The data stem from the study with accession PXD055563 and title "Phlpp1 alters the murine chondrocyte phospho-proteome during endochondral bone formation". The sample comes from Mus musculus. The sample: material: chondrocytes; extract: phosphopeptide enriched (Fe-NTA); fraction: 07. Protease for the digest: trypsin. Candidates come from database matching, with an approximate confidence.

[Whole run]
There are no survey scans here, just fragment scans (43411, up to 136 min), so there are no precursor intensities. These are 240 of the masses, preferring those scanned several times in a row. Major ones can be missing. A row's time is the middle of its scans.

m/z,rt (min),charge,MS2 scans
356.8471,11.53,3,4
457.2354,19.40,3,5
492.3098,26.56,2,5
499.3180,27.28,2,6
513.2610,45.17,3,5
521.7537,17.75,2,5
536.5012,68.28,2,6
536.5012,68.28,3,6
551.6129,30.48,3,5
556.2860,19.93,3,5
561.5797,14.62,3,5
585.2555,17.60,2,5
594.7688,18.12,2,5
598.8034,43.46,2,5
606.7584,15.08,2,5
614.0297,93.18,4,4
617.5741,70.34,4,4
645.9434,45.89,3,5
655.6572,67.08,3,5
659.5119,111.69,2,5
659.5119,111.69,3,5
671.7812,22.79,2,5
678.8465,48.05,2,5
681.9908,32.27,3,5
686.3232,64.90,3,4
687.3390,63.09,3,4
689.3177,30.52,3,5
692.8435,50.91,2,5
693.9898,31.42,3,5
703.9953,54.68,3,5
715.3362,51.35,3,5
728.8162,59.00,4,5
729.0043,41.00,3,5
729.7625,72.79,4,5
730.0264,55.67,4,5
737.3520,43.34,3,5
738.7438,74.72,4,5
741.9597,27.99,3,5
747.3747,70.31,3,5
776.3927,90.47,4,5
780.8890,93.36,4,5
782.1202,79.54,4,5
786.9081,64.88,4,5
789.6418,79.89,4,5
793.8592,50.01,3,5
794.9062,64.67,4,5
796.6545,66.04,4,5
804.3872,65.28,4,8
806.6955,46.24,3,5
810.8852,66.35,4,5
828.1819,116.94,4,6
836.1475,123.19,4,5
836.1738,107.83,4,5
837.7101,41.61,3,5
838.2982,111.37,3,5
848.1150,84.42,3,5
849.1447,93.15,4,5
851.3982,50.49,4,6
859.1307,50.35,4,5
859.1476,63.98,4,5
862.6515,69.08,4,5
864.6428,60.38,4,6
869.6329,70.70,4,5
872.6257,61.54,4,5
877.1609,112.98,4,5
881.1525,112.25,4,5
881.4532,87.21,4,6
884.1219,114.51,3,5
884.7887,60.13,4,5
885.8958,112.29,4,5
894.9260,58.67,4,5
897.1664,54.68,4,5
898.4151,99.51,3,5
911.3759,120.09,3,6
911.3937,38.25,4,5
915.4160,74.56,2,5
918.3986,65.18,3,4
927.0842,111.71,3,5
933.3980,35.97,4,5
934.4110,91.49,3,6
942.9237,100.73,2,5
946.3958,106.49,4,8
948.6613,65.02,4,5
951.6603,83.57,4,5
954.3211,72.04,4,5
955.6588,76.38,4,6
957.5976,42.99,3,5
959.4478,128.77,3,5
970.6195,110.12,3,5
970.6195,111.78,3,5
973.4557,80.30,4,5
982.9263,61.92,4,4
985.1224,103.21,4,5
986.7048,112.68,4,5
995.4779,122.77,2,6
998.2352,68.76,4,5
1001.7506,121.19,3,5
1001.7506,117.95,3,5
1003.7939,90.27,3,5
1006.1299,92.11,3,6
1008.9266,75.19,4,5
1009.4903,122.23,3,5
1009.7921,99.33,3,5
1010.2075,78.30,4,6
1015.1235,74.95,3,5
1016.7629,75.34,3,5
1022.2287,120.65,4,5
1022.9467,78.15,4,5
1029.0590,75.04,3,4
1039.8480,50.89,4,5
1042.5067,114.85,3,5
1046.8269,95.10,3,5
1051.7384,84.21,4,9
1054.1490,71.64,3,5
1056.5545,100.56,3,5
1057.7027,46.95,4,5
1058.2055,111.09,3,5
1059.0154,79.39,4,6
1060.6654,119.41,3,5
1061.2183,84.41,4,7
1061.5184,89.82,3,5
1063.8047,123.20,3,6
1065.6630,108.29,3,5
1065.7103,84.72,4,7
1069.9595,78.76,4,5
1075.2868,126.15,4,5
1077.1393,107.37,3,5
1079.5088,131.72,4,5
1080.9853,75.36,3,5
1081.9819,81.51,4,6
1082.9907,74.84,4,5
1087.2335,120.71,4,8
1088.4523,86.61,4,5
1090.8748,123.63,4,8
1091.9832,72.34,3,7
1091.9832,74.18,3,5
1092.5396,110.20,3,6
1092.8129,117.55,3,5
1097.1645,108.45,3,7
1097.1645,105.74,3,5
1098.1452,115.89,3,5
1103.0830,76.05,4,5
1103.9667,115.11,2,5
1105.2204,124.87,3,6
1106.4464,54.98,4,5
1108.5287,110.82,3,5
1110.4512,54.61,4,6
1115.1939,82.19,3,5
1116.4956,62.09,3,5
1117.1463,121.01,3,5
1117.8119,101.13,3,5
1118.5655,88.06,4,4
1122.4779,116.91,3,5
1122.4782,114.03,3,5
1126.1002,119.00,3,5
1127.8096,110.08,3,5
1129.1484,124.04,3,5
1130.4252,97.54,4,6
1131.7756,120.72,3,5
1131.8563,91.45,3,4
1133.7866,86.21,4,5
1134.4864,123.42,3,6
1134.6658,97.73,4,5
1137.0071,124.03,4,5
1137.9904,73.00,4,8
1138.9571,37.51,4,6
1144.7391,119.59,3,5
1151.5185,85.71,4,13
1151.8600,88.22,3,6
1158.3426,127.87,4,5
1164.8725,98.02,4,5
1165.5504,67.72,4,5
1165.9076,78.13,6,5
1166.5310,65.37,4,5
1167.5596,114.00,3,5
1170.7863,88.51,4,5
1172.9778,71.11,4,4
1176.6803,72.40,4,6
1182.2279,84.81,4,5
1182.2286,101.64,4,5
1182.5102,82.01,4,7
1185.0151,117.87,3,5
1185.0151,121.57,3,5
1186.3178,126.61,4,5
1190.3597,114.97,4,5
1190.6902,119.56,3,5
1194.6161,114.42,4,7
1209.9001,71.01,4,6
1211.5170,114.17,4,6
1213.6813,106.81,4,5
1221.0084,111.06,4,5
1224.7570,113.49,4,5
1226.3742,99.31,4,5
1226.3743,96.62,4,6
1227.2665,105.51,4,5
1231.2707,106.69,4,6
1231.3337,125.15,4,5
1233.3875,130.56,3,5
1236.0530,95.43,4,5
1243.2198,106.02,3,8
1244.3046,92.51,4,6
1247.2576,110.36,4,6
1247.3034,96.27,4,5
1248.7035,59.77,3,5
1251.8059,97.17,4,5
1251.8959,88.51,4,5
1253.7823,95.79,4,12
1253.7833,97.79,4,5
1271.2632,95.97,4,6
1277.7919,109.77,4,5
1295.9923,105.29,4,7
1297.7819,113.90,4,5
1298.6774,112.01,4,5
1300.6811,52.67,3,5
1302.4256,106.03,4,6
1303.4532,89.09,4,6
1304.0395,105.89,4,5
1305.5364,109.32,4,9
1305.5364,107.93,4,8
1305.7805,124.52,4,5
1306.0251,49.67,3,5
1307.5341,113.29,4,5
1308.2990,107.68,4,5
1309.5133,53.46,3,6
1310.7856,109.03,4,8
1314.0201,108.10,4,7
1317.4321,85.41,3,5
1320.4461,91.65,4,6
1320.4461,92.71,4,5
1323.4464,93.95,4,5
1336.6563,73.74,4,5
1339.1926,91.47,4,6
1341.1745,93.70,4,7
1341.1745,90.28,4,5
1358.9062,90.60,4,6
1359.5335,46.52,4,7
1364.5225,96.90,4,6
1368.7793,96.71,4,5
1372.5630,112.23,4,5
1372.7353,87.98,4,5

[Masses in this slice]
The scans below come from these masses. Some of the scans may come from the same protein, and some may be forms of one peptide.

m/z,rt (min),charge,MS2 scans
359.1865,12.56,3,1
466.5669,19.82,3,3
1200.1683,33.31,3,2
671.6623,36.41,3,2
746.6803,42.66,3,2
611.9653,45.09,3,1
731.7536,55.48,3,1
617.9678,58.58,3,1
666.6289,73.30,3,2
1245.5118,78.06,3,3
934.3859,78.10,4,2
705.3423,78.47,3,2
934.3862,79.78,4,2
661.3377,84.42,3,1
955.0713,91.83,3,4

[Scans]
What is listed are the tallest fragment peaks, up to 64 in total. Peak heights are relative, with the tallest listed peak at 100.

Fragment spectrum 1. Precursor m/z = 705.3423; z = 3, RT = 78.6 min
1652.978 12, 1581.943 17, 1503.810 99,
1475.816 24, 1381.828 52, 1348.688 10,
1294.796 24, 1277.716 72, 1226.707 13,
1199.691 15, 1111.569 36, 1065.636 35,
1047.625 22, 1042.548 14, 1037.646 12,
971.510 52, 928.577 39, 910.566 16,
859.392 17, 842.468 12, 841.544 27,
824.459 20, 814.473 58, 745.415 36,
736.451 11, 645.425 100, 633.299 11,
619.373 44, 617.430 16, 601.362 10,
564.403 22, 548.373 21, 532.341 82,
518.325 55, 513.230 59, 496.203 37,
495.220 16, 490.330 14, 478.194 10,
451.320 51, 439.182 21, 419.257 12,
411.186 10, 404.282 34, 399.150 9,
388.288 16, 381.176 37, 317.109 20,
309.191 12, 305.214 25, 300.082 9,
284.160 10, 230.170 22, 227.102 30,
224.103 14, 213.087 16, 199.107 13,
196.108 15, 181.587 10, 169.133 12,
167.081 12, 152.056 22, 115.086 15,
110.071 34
Best match: (tmtpro)-VQIPVSHPDPEPVS(ph)DN (prob. 0.99)
Source protein: Tight junction protein 1 (Tjp1, P39447)
Fragment annotation: imm H 110.071, int(PVS) 284.160, tag ion 305.214, y3-H3PO4 317.109, b1 404.282, int(PDPE) 439.182, y5-H3PO4 513.230, b2 532.341, a3 617.430, int(PVSHPD) 633.299, b3 645.425, b5 841.544, b6-H2O 910.566, b6 928.577, a7 1037.646, b7-H2O 1047.625, b7 1065.636, b9 1277.716, a11 1475.816, b11 1503.810

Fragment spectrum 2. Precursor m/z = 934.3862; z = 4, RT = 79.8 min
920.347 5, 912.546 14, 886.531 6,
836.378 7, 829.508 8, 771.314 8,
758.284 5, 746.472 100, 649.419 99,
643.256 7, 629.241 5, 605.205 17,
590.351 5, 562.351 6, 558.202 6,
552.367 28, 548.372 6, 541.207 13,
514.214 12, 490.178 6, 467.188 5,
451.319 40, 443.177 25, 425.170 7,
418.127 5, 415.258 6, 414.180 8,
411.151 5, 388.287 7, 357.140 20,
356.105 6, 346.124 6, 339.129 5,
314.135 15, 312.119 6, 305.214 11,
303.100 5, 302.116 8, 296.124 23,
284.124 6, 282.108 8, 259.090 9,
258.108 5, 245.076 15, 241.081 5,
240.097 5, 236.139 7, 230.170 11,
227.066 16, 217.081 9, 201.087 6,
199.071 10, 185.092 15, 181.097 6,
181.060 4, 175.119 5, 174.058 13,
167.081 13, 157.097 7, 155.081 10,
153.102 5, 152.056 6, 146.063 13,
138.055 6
Best match: (ac)-MEDPSEEAEQPSGDPGM(ox)GMDSVEAGDTT(ph)PPTK(tmtpro) (prob. 0.80)
Source protein: Phosphatase and actin regulator 4 (Phactr4, Q501J7), if the peptide is right
Fragment annotation: a1 146.063, b1 174.058, int(EAG-H2O) 240.097, int(EAG) 258.108, int(PSE-H2O) 296.124, int(PGM(ox)) 302.116, b2 303.100, tag ion 305.214, int(PSE) 314.135, int(SEE) 346.124, int(PSGD) 357.140, y5-H3PO4²⁺ 415.258, b3 418.127, int(PSEE) 443.177, y1 451.319, int(PGM(ox)GM) 490.178, int(PSEEA) 514.214, y2 552.367, int(PGM(ox)GMD) 605.205, int(PSEEAE) 643.256, y3 649.419, y4 746.472, y5-H3PO4 829.508

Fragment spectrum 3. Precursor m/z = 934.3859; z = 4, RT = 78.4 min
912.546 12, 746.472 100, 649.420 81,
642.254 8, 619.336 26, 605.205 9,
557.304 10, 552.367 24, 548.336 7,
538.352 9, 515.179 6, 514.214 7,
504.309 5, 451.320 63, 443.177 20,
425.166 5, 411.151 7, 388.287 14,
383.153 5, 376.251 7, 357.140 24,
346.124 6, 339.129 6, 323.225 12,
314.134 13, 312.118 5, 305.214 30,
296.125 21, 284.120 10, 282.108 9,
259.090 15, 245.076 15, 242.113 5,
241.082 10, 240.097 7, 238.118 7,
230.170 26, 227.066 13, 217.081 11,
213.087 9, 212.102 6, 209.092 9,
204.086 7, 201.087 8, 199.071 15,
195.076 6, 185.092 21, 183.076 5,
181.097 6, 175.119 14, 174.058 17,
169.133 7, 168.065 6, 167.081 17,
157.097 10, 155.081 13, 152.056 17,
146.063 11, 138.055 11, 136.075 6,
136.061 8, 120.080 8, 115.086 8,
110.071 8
Best match: (ac)-MEDPS(ph)EEAEQPSGDPGM(ox)GMDSVEAGDTTPPTK(tmtpro) (prob. 0.15) / (ac)-MEDPS(ph)EEAEQPSGDPGMGM(ox)DSVEAGDTTPPTK(tmtpro) (prob. 0.15) / (ac)-MEDPSEEAEQPSGDPGM(ox)GMDSVEAGDTT(ph)PPTK(tmtpro) (prob. 0.10) / (ac)-MEDPSEEAEQPS(ph)GDPGM(ox)GMDSVEAGDTTPPTK(tmtpro) (prob. 0.05)
The peaks do not settle the modification site.
Source protein: Phosphatase and actin regulator 4 (Phactr4, Q501J7), if the peptide is right
Fragment annotation under the best match: a1 146.063, b1 174.058, int(PSG) 242.113, tag ion 305.214, int(PSGD) 357.140, y1 451.320, b4 515.179, y2 552.367, int(PGM(ox)GMD) 605.205, y3 649.420, y4 746.472

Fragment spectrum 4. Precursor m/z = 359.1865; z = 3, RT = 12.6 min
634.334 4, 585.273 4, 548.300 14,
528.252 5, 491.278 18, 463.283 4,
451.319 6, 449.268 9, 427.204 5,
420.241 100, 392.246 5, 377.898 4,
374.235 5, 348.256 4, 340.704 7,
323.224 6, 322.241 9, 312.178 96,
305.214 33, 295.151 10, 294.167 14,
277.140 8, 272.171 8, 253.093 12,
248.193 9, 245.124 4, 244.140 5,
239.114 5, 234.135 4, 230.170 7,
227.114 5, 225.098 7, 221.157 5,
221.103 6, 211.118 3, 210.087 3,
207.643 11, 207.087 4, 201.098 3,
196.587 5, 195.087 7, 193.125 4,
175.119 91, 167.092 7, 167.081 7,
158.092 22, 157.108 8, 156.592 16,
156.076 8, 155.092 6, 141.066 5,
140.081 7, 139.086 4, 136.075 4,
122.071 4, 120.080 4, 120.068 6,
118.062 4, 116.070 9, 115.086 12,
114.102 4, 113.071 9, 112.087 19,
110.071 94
Best match: (tmtpro)-DAGTDHR (prob. 0.99)
Source protein: Tight junction protein 1 (Tjp1, P39447)
Fragment annotation: imm H 110.071, imm R-NH3 112.087, y2²⁺ 156.592, y1-H2O 157.108, y1-NH3 158.092, y1 175.119, int(DH-CO) 225.098, int(DH) 253.093, y2-H2O 294.167, y2-NH3 295.151, tag ion 305.214, y2 312.178, a1 392.246, b1 420.241, y3 427.204, a2 463.283, b2 491.278, y4 528.252, b3 548.300, y5 585.273

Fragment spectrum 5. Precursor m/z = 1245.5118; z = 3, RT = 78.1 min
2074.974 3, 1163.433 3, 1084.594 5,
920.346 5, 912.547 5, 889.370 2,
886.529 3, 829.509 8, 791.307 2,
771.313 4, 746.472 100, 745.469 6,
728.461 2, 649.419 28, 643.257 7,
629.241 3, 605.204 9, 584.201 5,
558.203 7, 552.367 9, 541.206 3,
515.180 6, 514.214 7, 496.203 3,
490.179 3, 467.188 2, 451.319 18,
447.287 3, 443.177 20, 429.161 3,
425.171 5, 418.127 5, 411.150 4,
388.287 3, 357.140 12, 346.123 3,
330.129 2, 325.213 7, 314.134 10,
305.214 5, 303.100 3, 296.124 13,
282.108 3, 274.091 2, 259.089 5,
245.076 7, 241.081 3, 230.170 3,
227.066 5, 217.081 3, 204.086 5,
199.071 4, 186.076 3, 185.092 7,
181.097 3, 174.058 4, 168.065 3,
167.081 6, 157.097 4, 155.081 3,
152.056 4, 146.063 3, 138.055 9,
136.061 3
Best match: (ac)-MEDPSEEAEQPSGDPGM(ox)GMDSVEAGDTT(ph)PPTK(tmtpro) (prob. 0.85)
Source protein: Phosphatase and actin regulator 4 (Phactr4, Q501J7)
Fragment annotation: a1 146.063, int(PG) 155.081, int(PS-CO) 157.097, int(PS-H2O) 167.081, b1 174.058, int(PS) 185.092, int(SE-H2O) 199.071, int(SE) 217.081, int(ED-H2O) 227.066, int(ED) 245.076, int(PSE-H2O) 296.124, b2 303.100, tag ion 305.214, int(PSE) 314.134, y3²⁺ 325.213, int(EEA) 330.129, int(SEE) 346.123, int(PSGD) 357.140, b3 418.127, int(EDPS) 429.161, int(PSEE) 443.177, y1 451.319, int(PGM(ox)GM) 490.179, int(PSEEA) 514.214, b4 515.180, y2 552.367, b5-H2O 584.201, int(PGM(ox)GMD) 605.204, int(PSEEAE) 643.257, y3 649.419, y4-H2O 728.461, y4 746.472, y5-H3PO4 829.509

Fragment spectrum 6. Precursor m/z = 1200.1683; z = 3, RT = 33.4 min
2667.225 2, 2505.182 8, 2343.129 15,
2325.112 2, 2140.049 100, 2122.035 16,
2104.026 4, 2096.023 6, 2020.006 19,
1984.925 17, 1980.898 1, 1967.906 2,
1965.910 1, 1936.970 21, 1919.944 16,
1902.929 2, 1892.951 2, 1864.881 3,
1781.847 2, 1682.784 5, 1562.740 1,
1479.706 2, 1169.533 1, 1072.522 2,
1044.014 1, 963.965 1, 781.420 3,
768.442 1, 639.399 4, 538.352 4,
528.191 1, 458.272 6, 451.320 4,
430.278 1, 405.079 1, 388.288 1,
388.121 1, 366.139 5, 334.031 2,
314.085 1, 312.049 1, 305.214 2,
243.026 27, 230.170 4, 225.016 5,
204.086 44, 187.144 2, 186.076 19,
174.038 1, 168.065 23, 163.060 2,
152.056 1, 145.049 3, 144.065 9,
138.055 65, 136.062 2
Best match: no reliable match

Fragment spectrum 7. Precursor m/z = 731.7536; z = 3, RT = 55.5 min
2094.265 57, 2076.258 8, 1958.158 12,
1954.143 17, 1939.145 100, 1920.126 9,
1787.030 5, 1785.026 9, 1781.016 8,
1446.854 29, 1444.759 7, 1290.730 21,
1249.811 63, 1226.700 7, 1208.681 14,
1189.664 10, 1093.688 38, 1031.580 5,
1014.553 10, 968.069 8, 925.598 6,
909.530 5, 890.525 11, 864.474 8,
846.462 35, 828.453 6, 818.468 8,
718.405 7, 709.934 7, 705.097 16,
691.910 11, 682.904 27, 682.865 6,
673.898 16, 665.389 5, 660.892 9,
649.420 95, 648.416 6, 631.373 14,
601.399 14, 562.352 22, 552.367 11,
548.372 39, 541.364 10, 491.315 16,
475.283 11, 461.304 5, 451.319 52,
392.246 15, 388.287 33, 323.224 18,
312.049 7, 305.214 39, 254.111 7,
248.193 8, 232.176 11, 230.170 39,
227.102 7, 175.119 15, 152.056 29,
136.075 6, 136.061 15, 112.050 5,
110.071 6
Best match: (tmtpro)-SVAS(ph)SQPAK(tmtpro)PTK(tmtpro) (prob. 0.65) / (tmtpro)-SVASS(ph)QPAK(tmtpro)PTK(tmtpro) (prob. 0.35)
The peaks do not settle the modification site.
Source protein: Tight junction protein 1 (Tjp1, P39447)
Fragment annotation under the best match: tag ion 305.214, b1 392.246, y1 451.319, b2 491.315, y4²⁺ 541.364, y2 552.367, b3 562.352, int(PAK(tmtpro)) 601.399, b4-H3PO4 631.373, y3 649.420, b5-H3PO4 718.405, b6-H3PO4 846.462, b8-H3PO4 1014.553, y6 1249.811, b9-H3PO4 1446.854

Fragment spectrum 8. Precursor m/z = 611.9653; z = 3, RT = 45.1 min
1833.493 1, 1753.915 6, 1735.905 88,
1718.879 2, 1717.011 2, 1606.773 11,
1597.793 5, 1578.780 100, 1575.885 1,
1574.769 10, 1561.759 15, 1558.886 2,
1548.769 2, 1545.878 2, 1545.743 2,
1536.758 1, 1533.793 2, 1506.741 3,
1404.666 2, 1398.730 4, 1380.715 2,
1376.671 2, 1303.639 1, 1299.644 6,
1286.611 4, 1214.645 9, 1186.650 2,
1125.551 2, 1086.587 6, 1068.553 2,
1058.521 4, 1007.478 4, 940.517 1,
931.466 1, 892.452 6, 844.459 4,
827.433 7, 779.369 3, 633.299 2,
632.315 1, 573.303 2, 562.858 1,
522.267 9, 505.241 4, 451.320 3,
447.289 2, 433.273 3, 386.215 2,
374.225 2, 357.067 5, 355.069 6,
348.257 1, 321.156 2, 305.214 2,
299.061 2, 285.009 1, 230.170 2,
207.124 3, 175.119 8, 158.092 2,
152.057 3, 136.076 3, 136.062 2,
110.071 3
Best match: (tmtpro)-QAS(ph)RDLEQPSYR (prob. 0.99)
Source protein: Tight junction protein 1 (Tjp1, P39447)
Fragment annotation: imm Y 136.076, y1-NH3 158.092, y1 175.119, tag ion 305.214, y2-NH3 321.156, b1 433.273, y4-NH3 505.241, y4 522.267, y5-H2O 632.315, y5-NH3 633.299, y6 779.369, b5-H3PO4 844.459, y7 892.452, y8 1007.478, b7-H3PO4 1086.587, b8-H3PO4 1214.645, y11-H3PO4 1303.639, b10-H3PO4 1398.730

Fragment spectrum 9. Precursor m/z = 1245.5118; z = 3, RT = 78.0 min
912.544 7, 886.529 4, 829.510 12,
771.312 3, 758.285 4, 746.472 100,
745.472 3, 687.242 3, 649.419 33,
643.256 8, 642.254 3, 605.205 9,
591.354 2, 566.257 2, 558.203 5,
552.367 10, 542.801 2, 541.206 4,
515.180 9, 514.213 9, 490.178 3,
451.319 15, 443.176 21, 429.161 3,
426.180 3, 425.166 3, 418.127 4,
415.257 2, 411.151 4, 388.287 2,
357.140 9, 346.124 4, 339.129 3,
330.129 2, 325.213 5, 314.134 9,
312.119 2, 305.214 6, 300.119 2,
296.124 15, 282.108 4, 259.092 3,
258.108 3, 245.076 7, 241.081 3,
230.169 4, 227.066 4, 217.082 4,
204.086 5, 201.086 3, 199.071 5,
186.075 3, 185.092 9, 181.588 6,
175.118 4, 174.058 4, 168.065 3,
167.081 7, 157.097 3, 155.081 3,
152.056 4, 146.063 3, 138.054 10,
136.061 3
Same precursor as scan 5 and at about the same time. The peaks in common include that scan's b1, b3, b4, y1, y2, y3, y3²⁺ and y4.
Best match: (ac)-MEDPSEEAEQPSGDPGM(ox)GMDSVEAGDTT(ph)PPTK(tmtpro) (prob. 0.85)
Source protein: Phosphatase and actin regulator 4 (Phactr4, Q501J7)
Fragment annotation: a1 146.063, int(PG) 155.081, int(PS-CO) 157.097, int(PS-H2O) 167.081, b1 174.058, int(PS) 185.092, int(SE-H2O) 199.071, int(EA) 201.086, int(SE) 217.082, int(ED-H2O) 227.066, int(EE-H2O) 241.081, int(ED) 245.076, int(EQ) 258.108, int(EE) 259.092, int(DPS-H2O) 282.108, int(PSE-H2O) 296.124, int(DPS) 300.119, tag ion 305.214, int(EEA-H2O) 312.119, int(PSE) 314.134, y3²⁺ 325.213, int(EEA) 330.129, int(SEE) 346.124, int(PSGD) 357.140, y5-H3PO4²⁺ 415.257, b3 418.127, int(EDPS) 429.161, int(PSEE) 443.176, y1 451.319, int(PGM(ox)GM) 490.178, int(PSEEA) 514.213, b4 515.180, y2 552.367, int(PGM(ox)GMD) 605.205, int(PSEEAE) 643.256, y3 649.419, y4 746.472, y5-H3PO4 829.510

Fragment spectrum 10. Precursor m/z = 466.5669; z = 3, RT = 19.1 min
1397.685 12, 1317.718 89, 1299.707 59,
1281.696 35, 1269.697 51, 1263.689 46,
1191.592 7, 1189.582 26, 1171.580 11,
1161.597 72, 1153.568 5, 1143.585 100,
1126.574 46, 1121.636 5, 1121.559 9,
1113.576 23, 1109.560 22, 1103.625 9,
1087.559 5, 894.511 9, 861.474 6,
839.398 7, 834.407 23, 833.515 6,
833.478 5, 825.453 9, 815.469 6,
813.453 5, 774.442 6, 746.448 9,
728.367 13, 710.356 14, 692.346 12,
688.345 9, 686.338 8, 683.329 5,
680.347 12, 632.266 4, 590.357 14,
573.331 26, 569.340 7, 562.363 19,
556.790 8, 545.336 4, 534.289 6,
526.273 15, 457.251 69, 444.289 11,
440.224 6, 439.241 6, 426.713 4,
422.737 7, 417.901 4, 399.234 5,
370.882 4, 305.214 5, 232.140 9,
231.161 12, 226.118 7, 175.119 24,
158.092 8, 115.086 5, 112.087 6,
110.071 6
Best match: (tmtpro)-REPSS(ph)PQGR (prob. 0.99)
Source protein: MAP kinase-activating death domain protein (Madd, Q80U28)
Fragment annotation: imm R-NH3 112.087, y1-NH3 158.092, y1 175.119, b1²⁺ 231.161, y2 232.140, tag ion 305.214, y4-H2O 439.241, y4-NH3 440.224, y4 457.251, y5-H3PO4 526.273, a2 562.363, b2-NH3 573.331, b2 590.357, y7-H3PO4 710.356, a4 746.448, b4 774.442, y8-H3PO4 839.398, parent 1397.685

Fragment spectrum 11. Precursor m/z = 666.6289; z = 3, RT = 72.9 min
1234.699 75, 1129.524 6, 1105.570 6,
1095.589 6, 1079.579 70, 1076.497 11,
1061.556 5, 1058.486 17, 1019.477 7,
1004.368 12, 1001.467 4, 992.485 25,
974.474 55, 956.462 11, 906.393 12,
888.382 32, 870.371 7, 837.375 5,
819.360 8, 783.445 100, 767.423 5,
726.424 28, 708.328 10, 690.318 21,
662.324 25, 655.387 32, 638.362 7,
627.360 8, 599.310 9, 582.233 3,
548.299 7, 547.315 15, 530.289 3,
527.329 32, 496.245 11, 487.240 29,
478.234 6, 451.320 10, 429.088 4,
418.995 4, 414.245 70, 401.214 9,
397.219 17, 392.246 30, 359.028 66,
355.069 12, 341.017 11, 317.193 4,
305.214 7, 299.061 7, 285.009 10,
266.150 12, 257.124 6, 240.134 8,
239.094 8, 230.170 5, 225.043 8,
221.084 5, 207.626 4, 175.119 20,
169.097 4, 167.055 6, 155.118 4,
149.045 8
Best match: (tmtpro)-SSS(ph)C(cam)ES(ph)LGAQLPAAR (prob. 0.55) / (tmtpro)-SS(ph)SC(cam)ES(ph)LGAQLPAAR (prob. 0.45)
The peaks do not settle the modification site.
Source protein: Phosphatidylinositol-3,5-bisphosphate 3-phosphatase MTMR2 (Mtmr2, Q9Z2D1)
Fragment annotation under the best match: y1 175.119, y4²⁺ 207.626, int(PAA) 240.134, int(GAQ) 257.124, tag ion 305.214, y3 317.193, b1 392.246, y4-NH3 397.219, y4 414.245, y5 527.329, b3-H3PO4 548.299, y6-NH3 638.362, y6 655.387, b4-H3PO4 708.328, y7 726.424, y8 783.445, b5-H3PO4 837.375, b6-H3PO4 1004.368

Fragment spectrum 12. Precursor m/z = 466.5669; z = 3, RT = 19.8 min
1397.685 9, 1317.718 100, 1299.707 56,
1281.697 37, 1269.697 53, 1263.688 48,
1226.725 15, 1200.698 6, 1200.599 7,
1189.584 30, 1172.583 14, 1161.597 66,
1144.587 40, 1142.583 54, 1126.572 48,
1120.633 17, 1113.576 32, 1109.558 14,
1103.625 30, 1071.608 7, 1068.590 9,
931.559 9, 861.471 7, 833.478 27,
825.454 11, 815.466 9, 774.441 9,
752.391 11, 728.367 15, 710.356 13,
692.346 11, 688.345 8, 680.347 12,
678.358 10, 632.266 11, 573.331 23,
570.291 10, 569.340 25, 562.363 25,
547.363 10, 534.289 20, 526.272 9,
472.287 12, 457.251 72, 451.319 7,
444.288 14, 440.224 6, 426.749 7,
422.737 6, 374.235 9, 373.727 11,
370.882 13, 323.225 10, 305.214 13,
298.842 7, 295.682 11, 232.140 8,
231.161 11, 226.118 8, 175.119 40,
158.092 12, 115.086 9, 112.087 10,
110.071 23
The same precursor as scan 10. Shared peaks include that scan's b1²⁺, b4, y1, y2 and y4.
Best match: (tmtpro)-REPSS(ph)PQGR (prob. 0.98)
Source protein: MAP kinase-activating death domain protein (Madd, Q80U28)
Fragment annotation: imm R-NH3 112.087, y1-NH3 158.092, y1 175.119, b1²⁺ 231.161, y2 232.140, b2²⁺ 295.682, tag ion 305.214, y4-NH3 440.224, y4 457.251, y5-H3PO4 526.272, a2 562.363, b2-NH3 573.331, y7-H3PO4 710.356, b4 774.441, parent 1397.685

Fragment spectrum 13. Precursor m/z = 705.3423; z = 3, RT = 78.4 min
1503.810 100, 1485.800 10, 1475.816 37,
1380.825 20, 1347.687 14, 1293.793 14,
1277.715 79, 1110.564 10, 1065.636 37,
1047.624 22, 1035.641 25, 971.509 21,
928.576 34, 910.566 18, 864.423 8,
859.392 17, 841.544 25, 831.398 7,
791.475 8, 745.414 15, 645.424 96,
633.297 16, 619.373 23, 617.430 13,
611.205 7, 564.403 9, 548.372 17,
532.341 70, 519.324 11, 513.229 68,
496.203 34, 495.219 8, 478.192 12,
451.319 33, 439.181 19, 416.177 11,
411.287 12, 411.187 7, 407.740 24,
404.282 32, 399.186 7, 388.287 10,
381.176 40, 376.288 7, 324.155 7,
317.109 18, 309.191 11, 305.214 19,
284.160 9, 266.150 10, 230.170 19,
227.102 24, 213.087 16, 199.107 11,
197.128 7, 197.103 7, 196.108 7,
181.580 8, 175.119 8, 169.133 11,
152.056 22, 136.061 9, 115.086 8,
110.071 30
Same precursor as scan 1 and at about the same time. Recurring here: scan 1's b1, b2, b3, b5, b6, b7, b9 and b11.
Best match: (tmtpro)-VQIPVSHPDPEPVS(ph)DN (prob. 0.99)
Source protein: Tight junction protein 1 (Tjp1, P39447)
Fragment annotation: imm H 110.071, int(PV-CO) 169.133, int(PV) 197.128, int(PE-CO) 199.107, int(PD) 213.087, int(PE) 227.102, int(PVS-H2O) 266.150, int(PVS) 284.160, tag ion 305.214, y3-H3PO4 317.109, int(PEP) 324.155, a1 376.288, b1 404.282, y4-H3PO4 416.177, int(PDPE) 439.181, y5-H3PO4 513.229, b2 532.341, y5 611.205, a3 617.430, int(PVSHPD) 633.297, b3 645.424, b5 841.544, b6-H2O 910.566, b6 928.576, b7-H2O 1047.624, b7 1065.636, b9 1277.715, a11 1475.816, b11-H2O 1485.800, b11 1503.810

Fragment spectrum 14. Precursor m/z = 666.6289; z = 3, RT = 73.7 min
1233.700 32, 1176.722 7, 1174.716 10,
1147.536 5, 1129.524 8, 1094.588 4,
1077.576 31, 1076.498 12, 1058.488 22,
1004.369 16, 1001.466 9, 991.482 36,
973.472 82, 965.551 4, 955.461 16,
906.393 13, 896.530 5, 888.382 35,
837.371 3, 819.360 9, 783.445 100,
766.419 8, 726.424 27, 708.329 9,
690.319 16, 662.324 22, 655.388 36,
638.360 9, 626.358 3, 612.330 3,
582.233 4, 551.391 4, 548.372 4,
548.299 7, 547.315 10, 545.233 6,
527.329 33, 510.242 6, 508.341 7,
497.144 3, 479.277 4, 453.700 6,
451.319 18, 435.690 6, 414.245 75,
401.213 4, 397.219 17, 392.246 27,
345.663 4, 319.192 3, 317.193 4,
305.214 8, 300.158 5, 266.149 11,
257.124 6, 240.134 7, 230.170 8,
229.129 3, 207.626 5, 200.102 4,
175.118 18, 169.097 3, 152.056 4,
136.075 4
Best match: (tmtpro)-SSS(ph)C(cam)ES(ph)LGAQLPAAR (prob. 0.95)
Source protein: Phosphatidylinositol-3,5-bisphosphate 3-phosphatase MTMR2 (Mtmr2, Q9Z2D1)
Fragment annotation: int(PA) 169.097, y1 175.118, int(AQ) 200.102, y4²⁺ 207.626, y2-NH3 229.129, int(PAA) 240.134, int(GAQ) 257.124, tag ion 305.214, y3 317.193, b1 392.246, y4-NH3 397.219, y4 414.245, b2 479.277, y5 527.329, b3-H3PO4 548.299, y6-NH3 638.360, y6 655.388, b4-H3PO4 708.329, y7 726.424, y8-NH3 766.419, y8 783.445, b5-H3PO4 837.371, y9 896.530, y10-H3PO4 965.551, b6-H3PO4 1004.369, y11-H3PO4 1094.588

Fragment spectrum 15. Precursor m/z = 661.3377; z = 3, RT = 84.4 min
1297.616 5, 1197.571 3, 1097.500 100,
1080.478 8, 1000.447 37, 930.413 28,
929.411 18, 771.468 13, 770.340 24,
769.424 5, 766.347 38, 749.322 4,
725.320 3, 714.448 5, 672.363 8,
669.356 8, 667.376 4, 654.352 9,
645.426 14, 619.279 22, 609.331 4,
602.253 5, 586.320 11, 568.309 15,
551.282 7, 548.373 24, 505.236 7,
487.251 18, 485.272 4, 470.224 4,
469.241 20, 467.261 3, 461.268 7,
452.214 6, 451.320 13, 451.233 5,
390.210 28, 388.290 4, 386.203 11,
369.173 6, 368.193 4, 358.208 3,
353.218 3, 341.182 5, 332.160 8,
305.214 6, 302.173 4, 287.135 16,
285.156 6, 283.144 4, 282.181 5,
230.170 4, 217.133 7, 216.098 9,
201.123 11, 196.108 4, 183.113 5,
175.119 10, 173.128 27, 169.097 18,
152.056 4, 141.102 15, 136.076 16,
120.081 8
Best match: unassigned

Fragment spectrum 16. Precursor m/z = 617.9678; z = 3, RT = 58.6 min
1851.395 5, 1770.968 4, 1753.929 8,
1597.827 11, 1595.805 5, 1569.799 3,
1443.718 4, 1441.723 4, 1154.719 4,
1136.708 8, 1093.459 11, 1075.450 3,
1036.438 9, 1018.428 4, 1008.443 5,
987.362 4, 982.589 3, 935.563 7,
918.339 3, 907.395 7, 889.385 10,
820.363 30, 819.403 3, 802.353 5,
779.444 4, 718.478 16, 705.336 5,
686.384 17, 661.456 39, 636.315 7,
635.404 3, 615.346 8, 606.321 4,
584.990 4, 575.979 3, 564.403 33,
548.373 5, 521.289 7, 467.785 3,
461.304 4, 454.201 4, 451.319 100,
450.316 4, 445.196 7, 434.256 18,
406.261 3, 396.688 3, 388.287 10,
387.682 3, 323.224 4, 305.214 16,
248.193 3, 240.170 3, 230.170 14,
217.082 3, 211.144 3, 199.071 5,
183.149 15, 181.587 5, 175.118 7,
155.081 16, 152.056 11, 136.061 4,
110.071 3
Best match: (tmtpro)-ESDS(ph)DSEGPIK(tmtpro) (prob. 0.98)
Source protein: Phosphatase and actin regulator 4 (Phactr4, Q501J7)
Fragment annotation: int(GP) 155.081, int(PI-CO) 183.149, int(SE-H2O) 199.071, int(PI) 211.144, int(SE) 217.082, tag ion 305.214, a1 406.261, b1 434.256, y1 451.319, b2 521.289, y2 564.403, b3 636.315, y3 661.456, b4-H3PO4 705.336, y4 718.478, b5-H3PO4 820.363, b6-H3PO4 907.395, b5 918.339, b6-H2O 987.362, b7-H3PO4 1036.438, b8-H3PO4 1093.459

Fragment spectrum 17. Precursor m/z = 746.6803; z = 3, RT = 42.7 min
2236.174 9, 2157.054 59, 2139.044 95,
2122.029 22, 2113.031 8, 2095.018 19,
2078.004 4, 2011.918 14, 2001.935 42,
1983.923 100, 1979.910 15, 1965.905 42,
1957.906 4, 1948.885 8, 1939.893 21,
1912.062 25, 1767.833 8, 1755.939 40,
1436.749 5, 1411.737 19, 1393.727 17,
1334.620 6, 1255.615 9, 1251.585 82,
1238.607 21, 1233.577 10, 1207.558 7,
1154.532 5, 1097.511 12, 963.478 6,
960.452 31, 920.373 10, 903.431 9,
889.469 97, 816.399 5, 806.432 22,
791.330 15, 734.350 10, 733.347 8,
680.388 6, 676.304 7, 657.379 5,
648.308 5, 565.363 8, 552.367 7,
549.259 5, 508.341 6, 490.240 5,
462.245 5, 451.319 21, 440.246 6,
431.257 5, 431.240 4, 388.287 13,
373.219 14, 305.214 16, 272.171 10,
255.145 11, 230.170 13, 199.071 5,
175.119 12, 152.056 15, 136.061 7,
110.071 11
Best match: (tmtpro)-TERDT(ph)PGHGSGWAETPR (prob. 0.99)
Source protein: Splicing factor 3B subunit 1 (Sf3b1, Q99NB9)
Fragment annotation: imm H 110.071, y1 175.119, y2-NH3 255.145, y2 272.171, tag ion 305.214, y3 373.219, y10²⁺ 549.259, b4 806.432, y7 816.399, b5-H3PO4 889.469, y8 903.431, y9 960.452, y10 1097.511, y11 1154.532, y12-H2O 1233.577, y12 1251.585, y13-H3PO4 1334.620, b14-H3PO4 1767.833

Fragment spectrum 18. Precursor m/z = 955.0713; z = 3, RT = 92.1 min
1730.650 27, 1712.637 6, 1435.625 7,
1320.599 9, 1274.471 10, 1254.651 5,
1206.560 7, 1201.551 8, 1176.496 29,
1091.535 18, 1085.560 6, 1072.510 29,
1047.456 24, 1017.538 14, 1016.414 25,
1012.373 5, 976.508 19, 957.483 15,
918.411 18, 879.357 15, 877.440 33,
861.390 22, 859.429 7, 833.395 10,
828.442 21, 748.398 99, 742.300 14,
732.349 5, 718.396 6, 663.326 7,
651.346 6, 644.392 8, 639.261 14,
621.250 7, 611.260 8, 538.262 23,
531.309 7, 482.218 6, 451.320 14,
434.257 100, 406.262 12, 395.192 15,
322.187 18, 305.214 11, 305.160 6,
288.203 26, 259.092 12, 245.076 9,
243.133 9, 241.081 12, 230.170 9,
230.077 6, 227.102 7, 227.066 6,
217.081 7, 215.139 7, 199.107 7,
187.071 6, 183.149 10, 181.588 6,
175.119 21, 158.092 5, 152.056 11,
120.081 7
Best match: (tmtpro)-EPLS(ph)DEDEEDNDDVEPISEFR (prob. 0.99)
Source protein: Methylosome subunit pICln (Clns1a, Q923F1)
Fragment annotation: imm F 120.081, y1-NH3 158.092, y1 175.119, int(EP-CO) 199.107, int(SE) 217.081, int(DE-H2O) 227.066, int(EP) 227.102, int(DN) 230.077, int(EE-H2O) 241.081, int(DE) 245.076, int(EE) 259.092, y2-NH3 305.160, tag ion 305.214, y2 322.187, a1 406.262, b1 434.257, b2 531.309, y4 538.262, b3 644.392, y5 651.346, y6 748.398, b5-H3PO4 828.442, y7-H2O 859.429, y7 877.440, b6-H3PO4 957.483, y8 976.508, b7-H3PO4 1072.510, y9 1091.535, b8-H3PO4 1201.551, y10 1206.560, y11 1320.599, y12 1435.625

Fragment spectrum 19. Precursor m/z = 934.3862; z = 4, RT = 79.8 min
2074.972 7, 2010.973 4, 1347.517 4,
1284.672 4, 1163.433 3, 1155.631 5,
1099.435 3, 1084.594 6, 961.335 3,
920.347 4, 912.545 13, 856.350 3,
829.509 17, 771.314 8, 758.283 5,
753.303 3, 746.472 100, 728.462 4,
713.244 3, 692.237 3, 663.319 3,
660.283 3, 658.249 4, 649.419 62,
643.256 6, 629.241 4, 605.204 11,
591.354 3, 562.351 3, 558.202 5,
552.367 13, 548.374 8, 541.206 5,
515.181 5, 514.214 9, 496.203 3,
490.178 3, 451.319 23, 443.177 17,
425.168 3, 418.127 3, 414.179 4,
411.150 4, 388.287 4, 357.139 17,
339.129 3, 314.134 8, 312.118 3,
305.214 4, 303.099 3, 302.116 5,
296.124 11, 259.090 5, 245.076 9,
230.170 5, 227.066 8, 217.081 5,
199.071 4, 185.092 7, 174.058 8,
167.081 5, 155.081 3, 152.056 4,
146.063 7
Same neutral mass as scan 5, in a different charge state, but 2 min later. Recurring here: that scan's b1, b2, b3, b4, y1, y2, y3 and y4.
Best match: (ac)-MEDPSEEAEQPSGDPGM(ox)GMDSVEAGDTT(ph)PPTK(tmtpro) (prob. 0.75)
Source protein: Phosphatase and actin regulator 4 (Phactr4, Q501J7), if the peptide is right
Fragment annotation: a1 146.063, int(PG) 155.081, int(PS-H2O) 167.081, b1 174.058, int(PS) 185.092, int(SE-H2O) 199.071, int(SE) 217.081, int(ED-H2O) 227.066, int(ED) 245.076, int(EE) 259.090, int(PSE-H2O) 296.124, int(PGM(ox)) 302.116, b2 303.099, tag ion 305.214, int(PSE) 314.134, int(PSGD) 357.139, b3 418.127, int(PSEE) 443.177, y1 451.319, int(PGM(ox)GM) 490.178, int(PSEEA) 514.214, b4 515.181, y2 552.367, int(PGM(ox)GMD) 605.204, int(PSEEAE) 643.256, y3 649.419, b6-H2O 713.244, y4-H2O 728.462, y4 746.472, y5-H3PO4 829.509

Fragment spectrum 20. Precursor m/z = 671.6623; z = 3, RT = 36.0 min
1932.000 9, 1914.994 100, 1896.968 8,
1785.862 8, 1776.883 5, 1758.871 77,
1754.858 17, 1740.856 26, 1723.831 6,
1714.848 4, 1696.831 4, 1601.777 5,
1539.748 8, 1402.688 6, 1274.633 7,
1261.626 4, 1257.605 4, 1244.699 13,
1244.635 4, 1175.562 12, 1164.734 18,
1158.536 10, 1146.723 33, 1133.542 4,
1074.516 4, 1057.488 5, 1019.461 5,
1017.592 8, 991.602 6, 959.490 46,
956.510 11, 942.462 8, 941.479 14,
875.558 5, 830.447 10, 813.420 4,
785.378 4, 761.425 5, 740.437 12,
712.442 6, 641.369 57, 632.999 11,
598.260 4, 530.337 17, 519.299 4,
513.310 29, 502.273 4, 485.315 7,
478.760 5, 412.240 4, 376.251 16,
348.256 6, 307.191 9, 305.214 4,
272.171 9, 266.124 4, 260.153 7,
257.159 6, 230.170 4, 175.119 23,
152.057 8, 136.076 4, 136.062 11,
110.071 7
Best match: (tmtpro)-AHQVTDES(ph)LESTRR (prob. 0.99)
Source protein: Synaptosomal-associated protein 23 (Snap23, O09044)
Fragment annotation: imm H 110.071, y1 175.119, b2²⁺ 257.159, y4²⁺ 260.153, int(HQ) 266.124, tag ion 305.214, a1 348.256, b1 376.251, b5-H2O²⁺ 412.240, b6²⁺ 478.760, a2 485.315, y4-NH3 502.273, b2 513.310, y4 519.299, b3 641.369, a4 712.442, b4 740.437, y6 761.425, y7-H3PO4 830.447, b6 956.510, y8-H3PO4 959.490, y9-H3PO4 1074.516, y10-H3PO4 1175.562, y11-H3PO4 1274.633, y12-H3PO4 1402.688, y13-H3PO4 1539.748

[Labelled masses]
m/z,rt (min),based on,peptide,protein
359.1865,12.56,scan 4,(tmtpro)-DAGTDHR,Tjp1
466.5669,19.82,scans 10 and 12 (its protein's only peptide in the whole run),(tmtpro)-REPSS(ph)PQGR,Madd (rests on one peptide)
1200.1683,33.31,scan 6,not assigned,-
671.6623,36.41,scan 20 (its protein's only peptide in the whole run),(tmtpro)-AHQVTDES(ph)LESTRR,Snap23 (rests on one peptide)
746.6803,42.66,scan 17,(tmtpro)-TERDT(ph)PGHGSGWAETPR,Sf3b1
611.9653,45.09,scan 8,(tmtpro)-QAS(ph)RDLEQPSYR,Tjp1
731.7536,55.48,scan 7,(tmtpro)-SVAS(ph)SQPAK(tmtpro)PTK(tmtpro) (site uncertain),Tjp1
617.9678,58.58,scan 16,(tmtpro)-ESDS(ph)DSEGPIK(tmtpro),Phactr4
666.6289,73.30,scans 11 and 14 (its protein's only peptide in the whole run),(tmtpro)-SSS(ph)C(cam)ES(ph)LGAQLPAAR,Mtmr2 (rests on one peptide)
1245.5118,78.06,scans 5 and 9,(ac)-MEDPSEEAEQPSGDPGM(ox)GMDSVEAGDTT(ph)PPTK(tmtpro),Phactr4
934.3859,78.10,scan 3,(ac)-MEDPS(ph)EEAEQPSGDPGM(ox)GMDSVEAGDTTPPTK(tmtpro) (only a guess),"Phactr4, if the peptide is right"
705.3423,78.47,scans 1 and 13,(tmtpro)-VQIPVSHPDPEPVS(ph)DN,Tjp1
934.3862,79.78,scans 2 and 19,(ac)-MEDPSEEAEQPSGDPGM(ox)GMDSVEAGDTT(ph)PPTK(tmtpro) (uncertain),"Phactr4, if the peptide is right"
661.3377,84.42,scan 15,not assigned,-
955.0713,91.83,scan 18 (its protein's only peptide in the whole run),(tmtpro)-EPLS(ph)DEDEEDNDDVEPISEFR,Clns1a (rests on one peptide)

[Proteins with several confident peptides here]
- Scans 1, 4, 7, 8 and 13: 4 peptides of Tight junction protein 1 (Tjp1, P39447). These scans cover residues 112-127, 175-186, 678-684 and 1049-1060 of its 1745 residues.
- Scans 5, 9 and 16: 2 peptides of Phosphatase and actin regulator 4 (Phactr4, Q501J7). These scans cover residues 1-32 and 502-512 of its 694 residues. Scans 2, 3 and 19 may belong here too.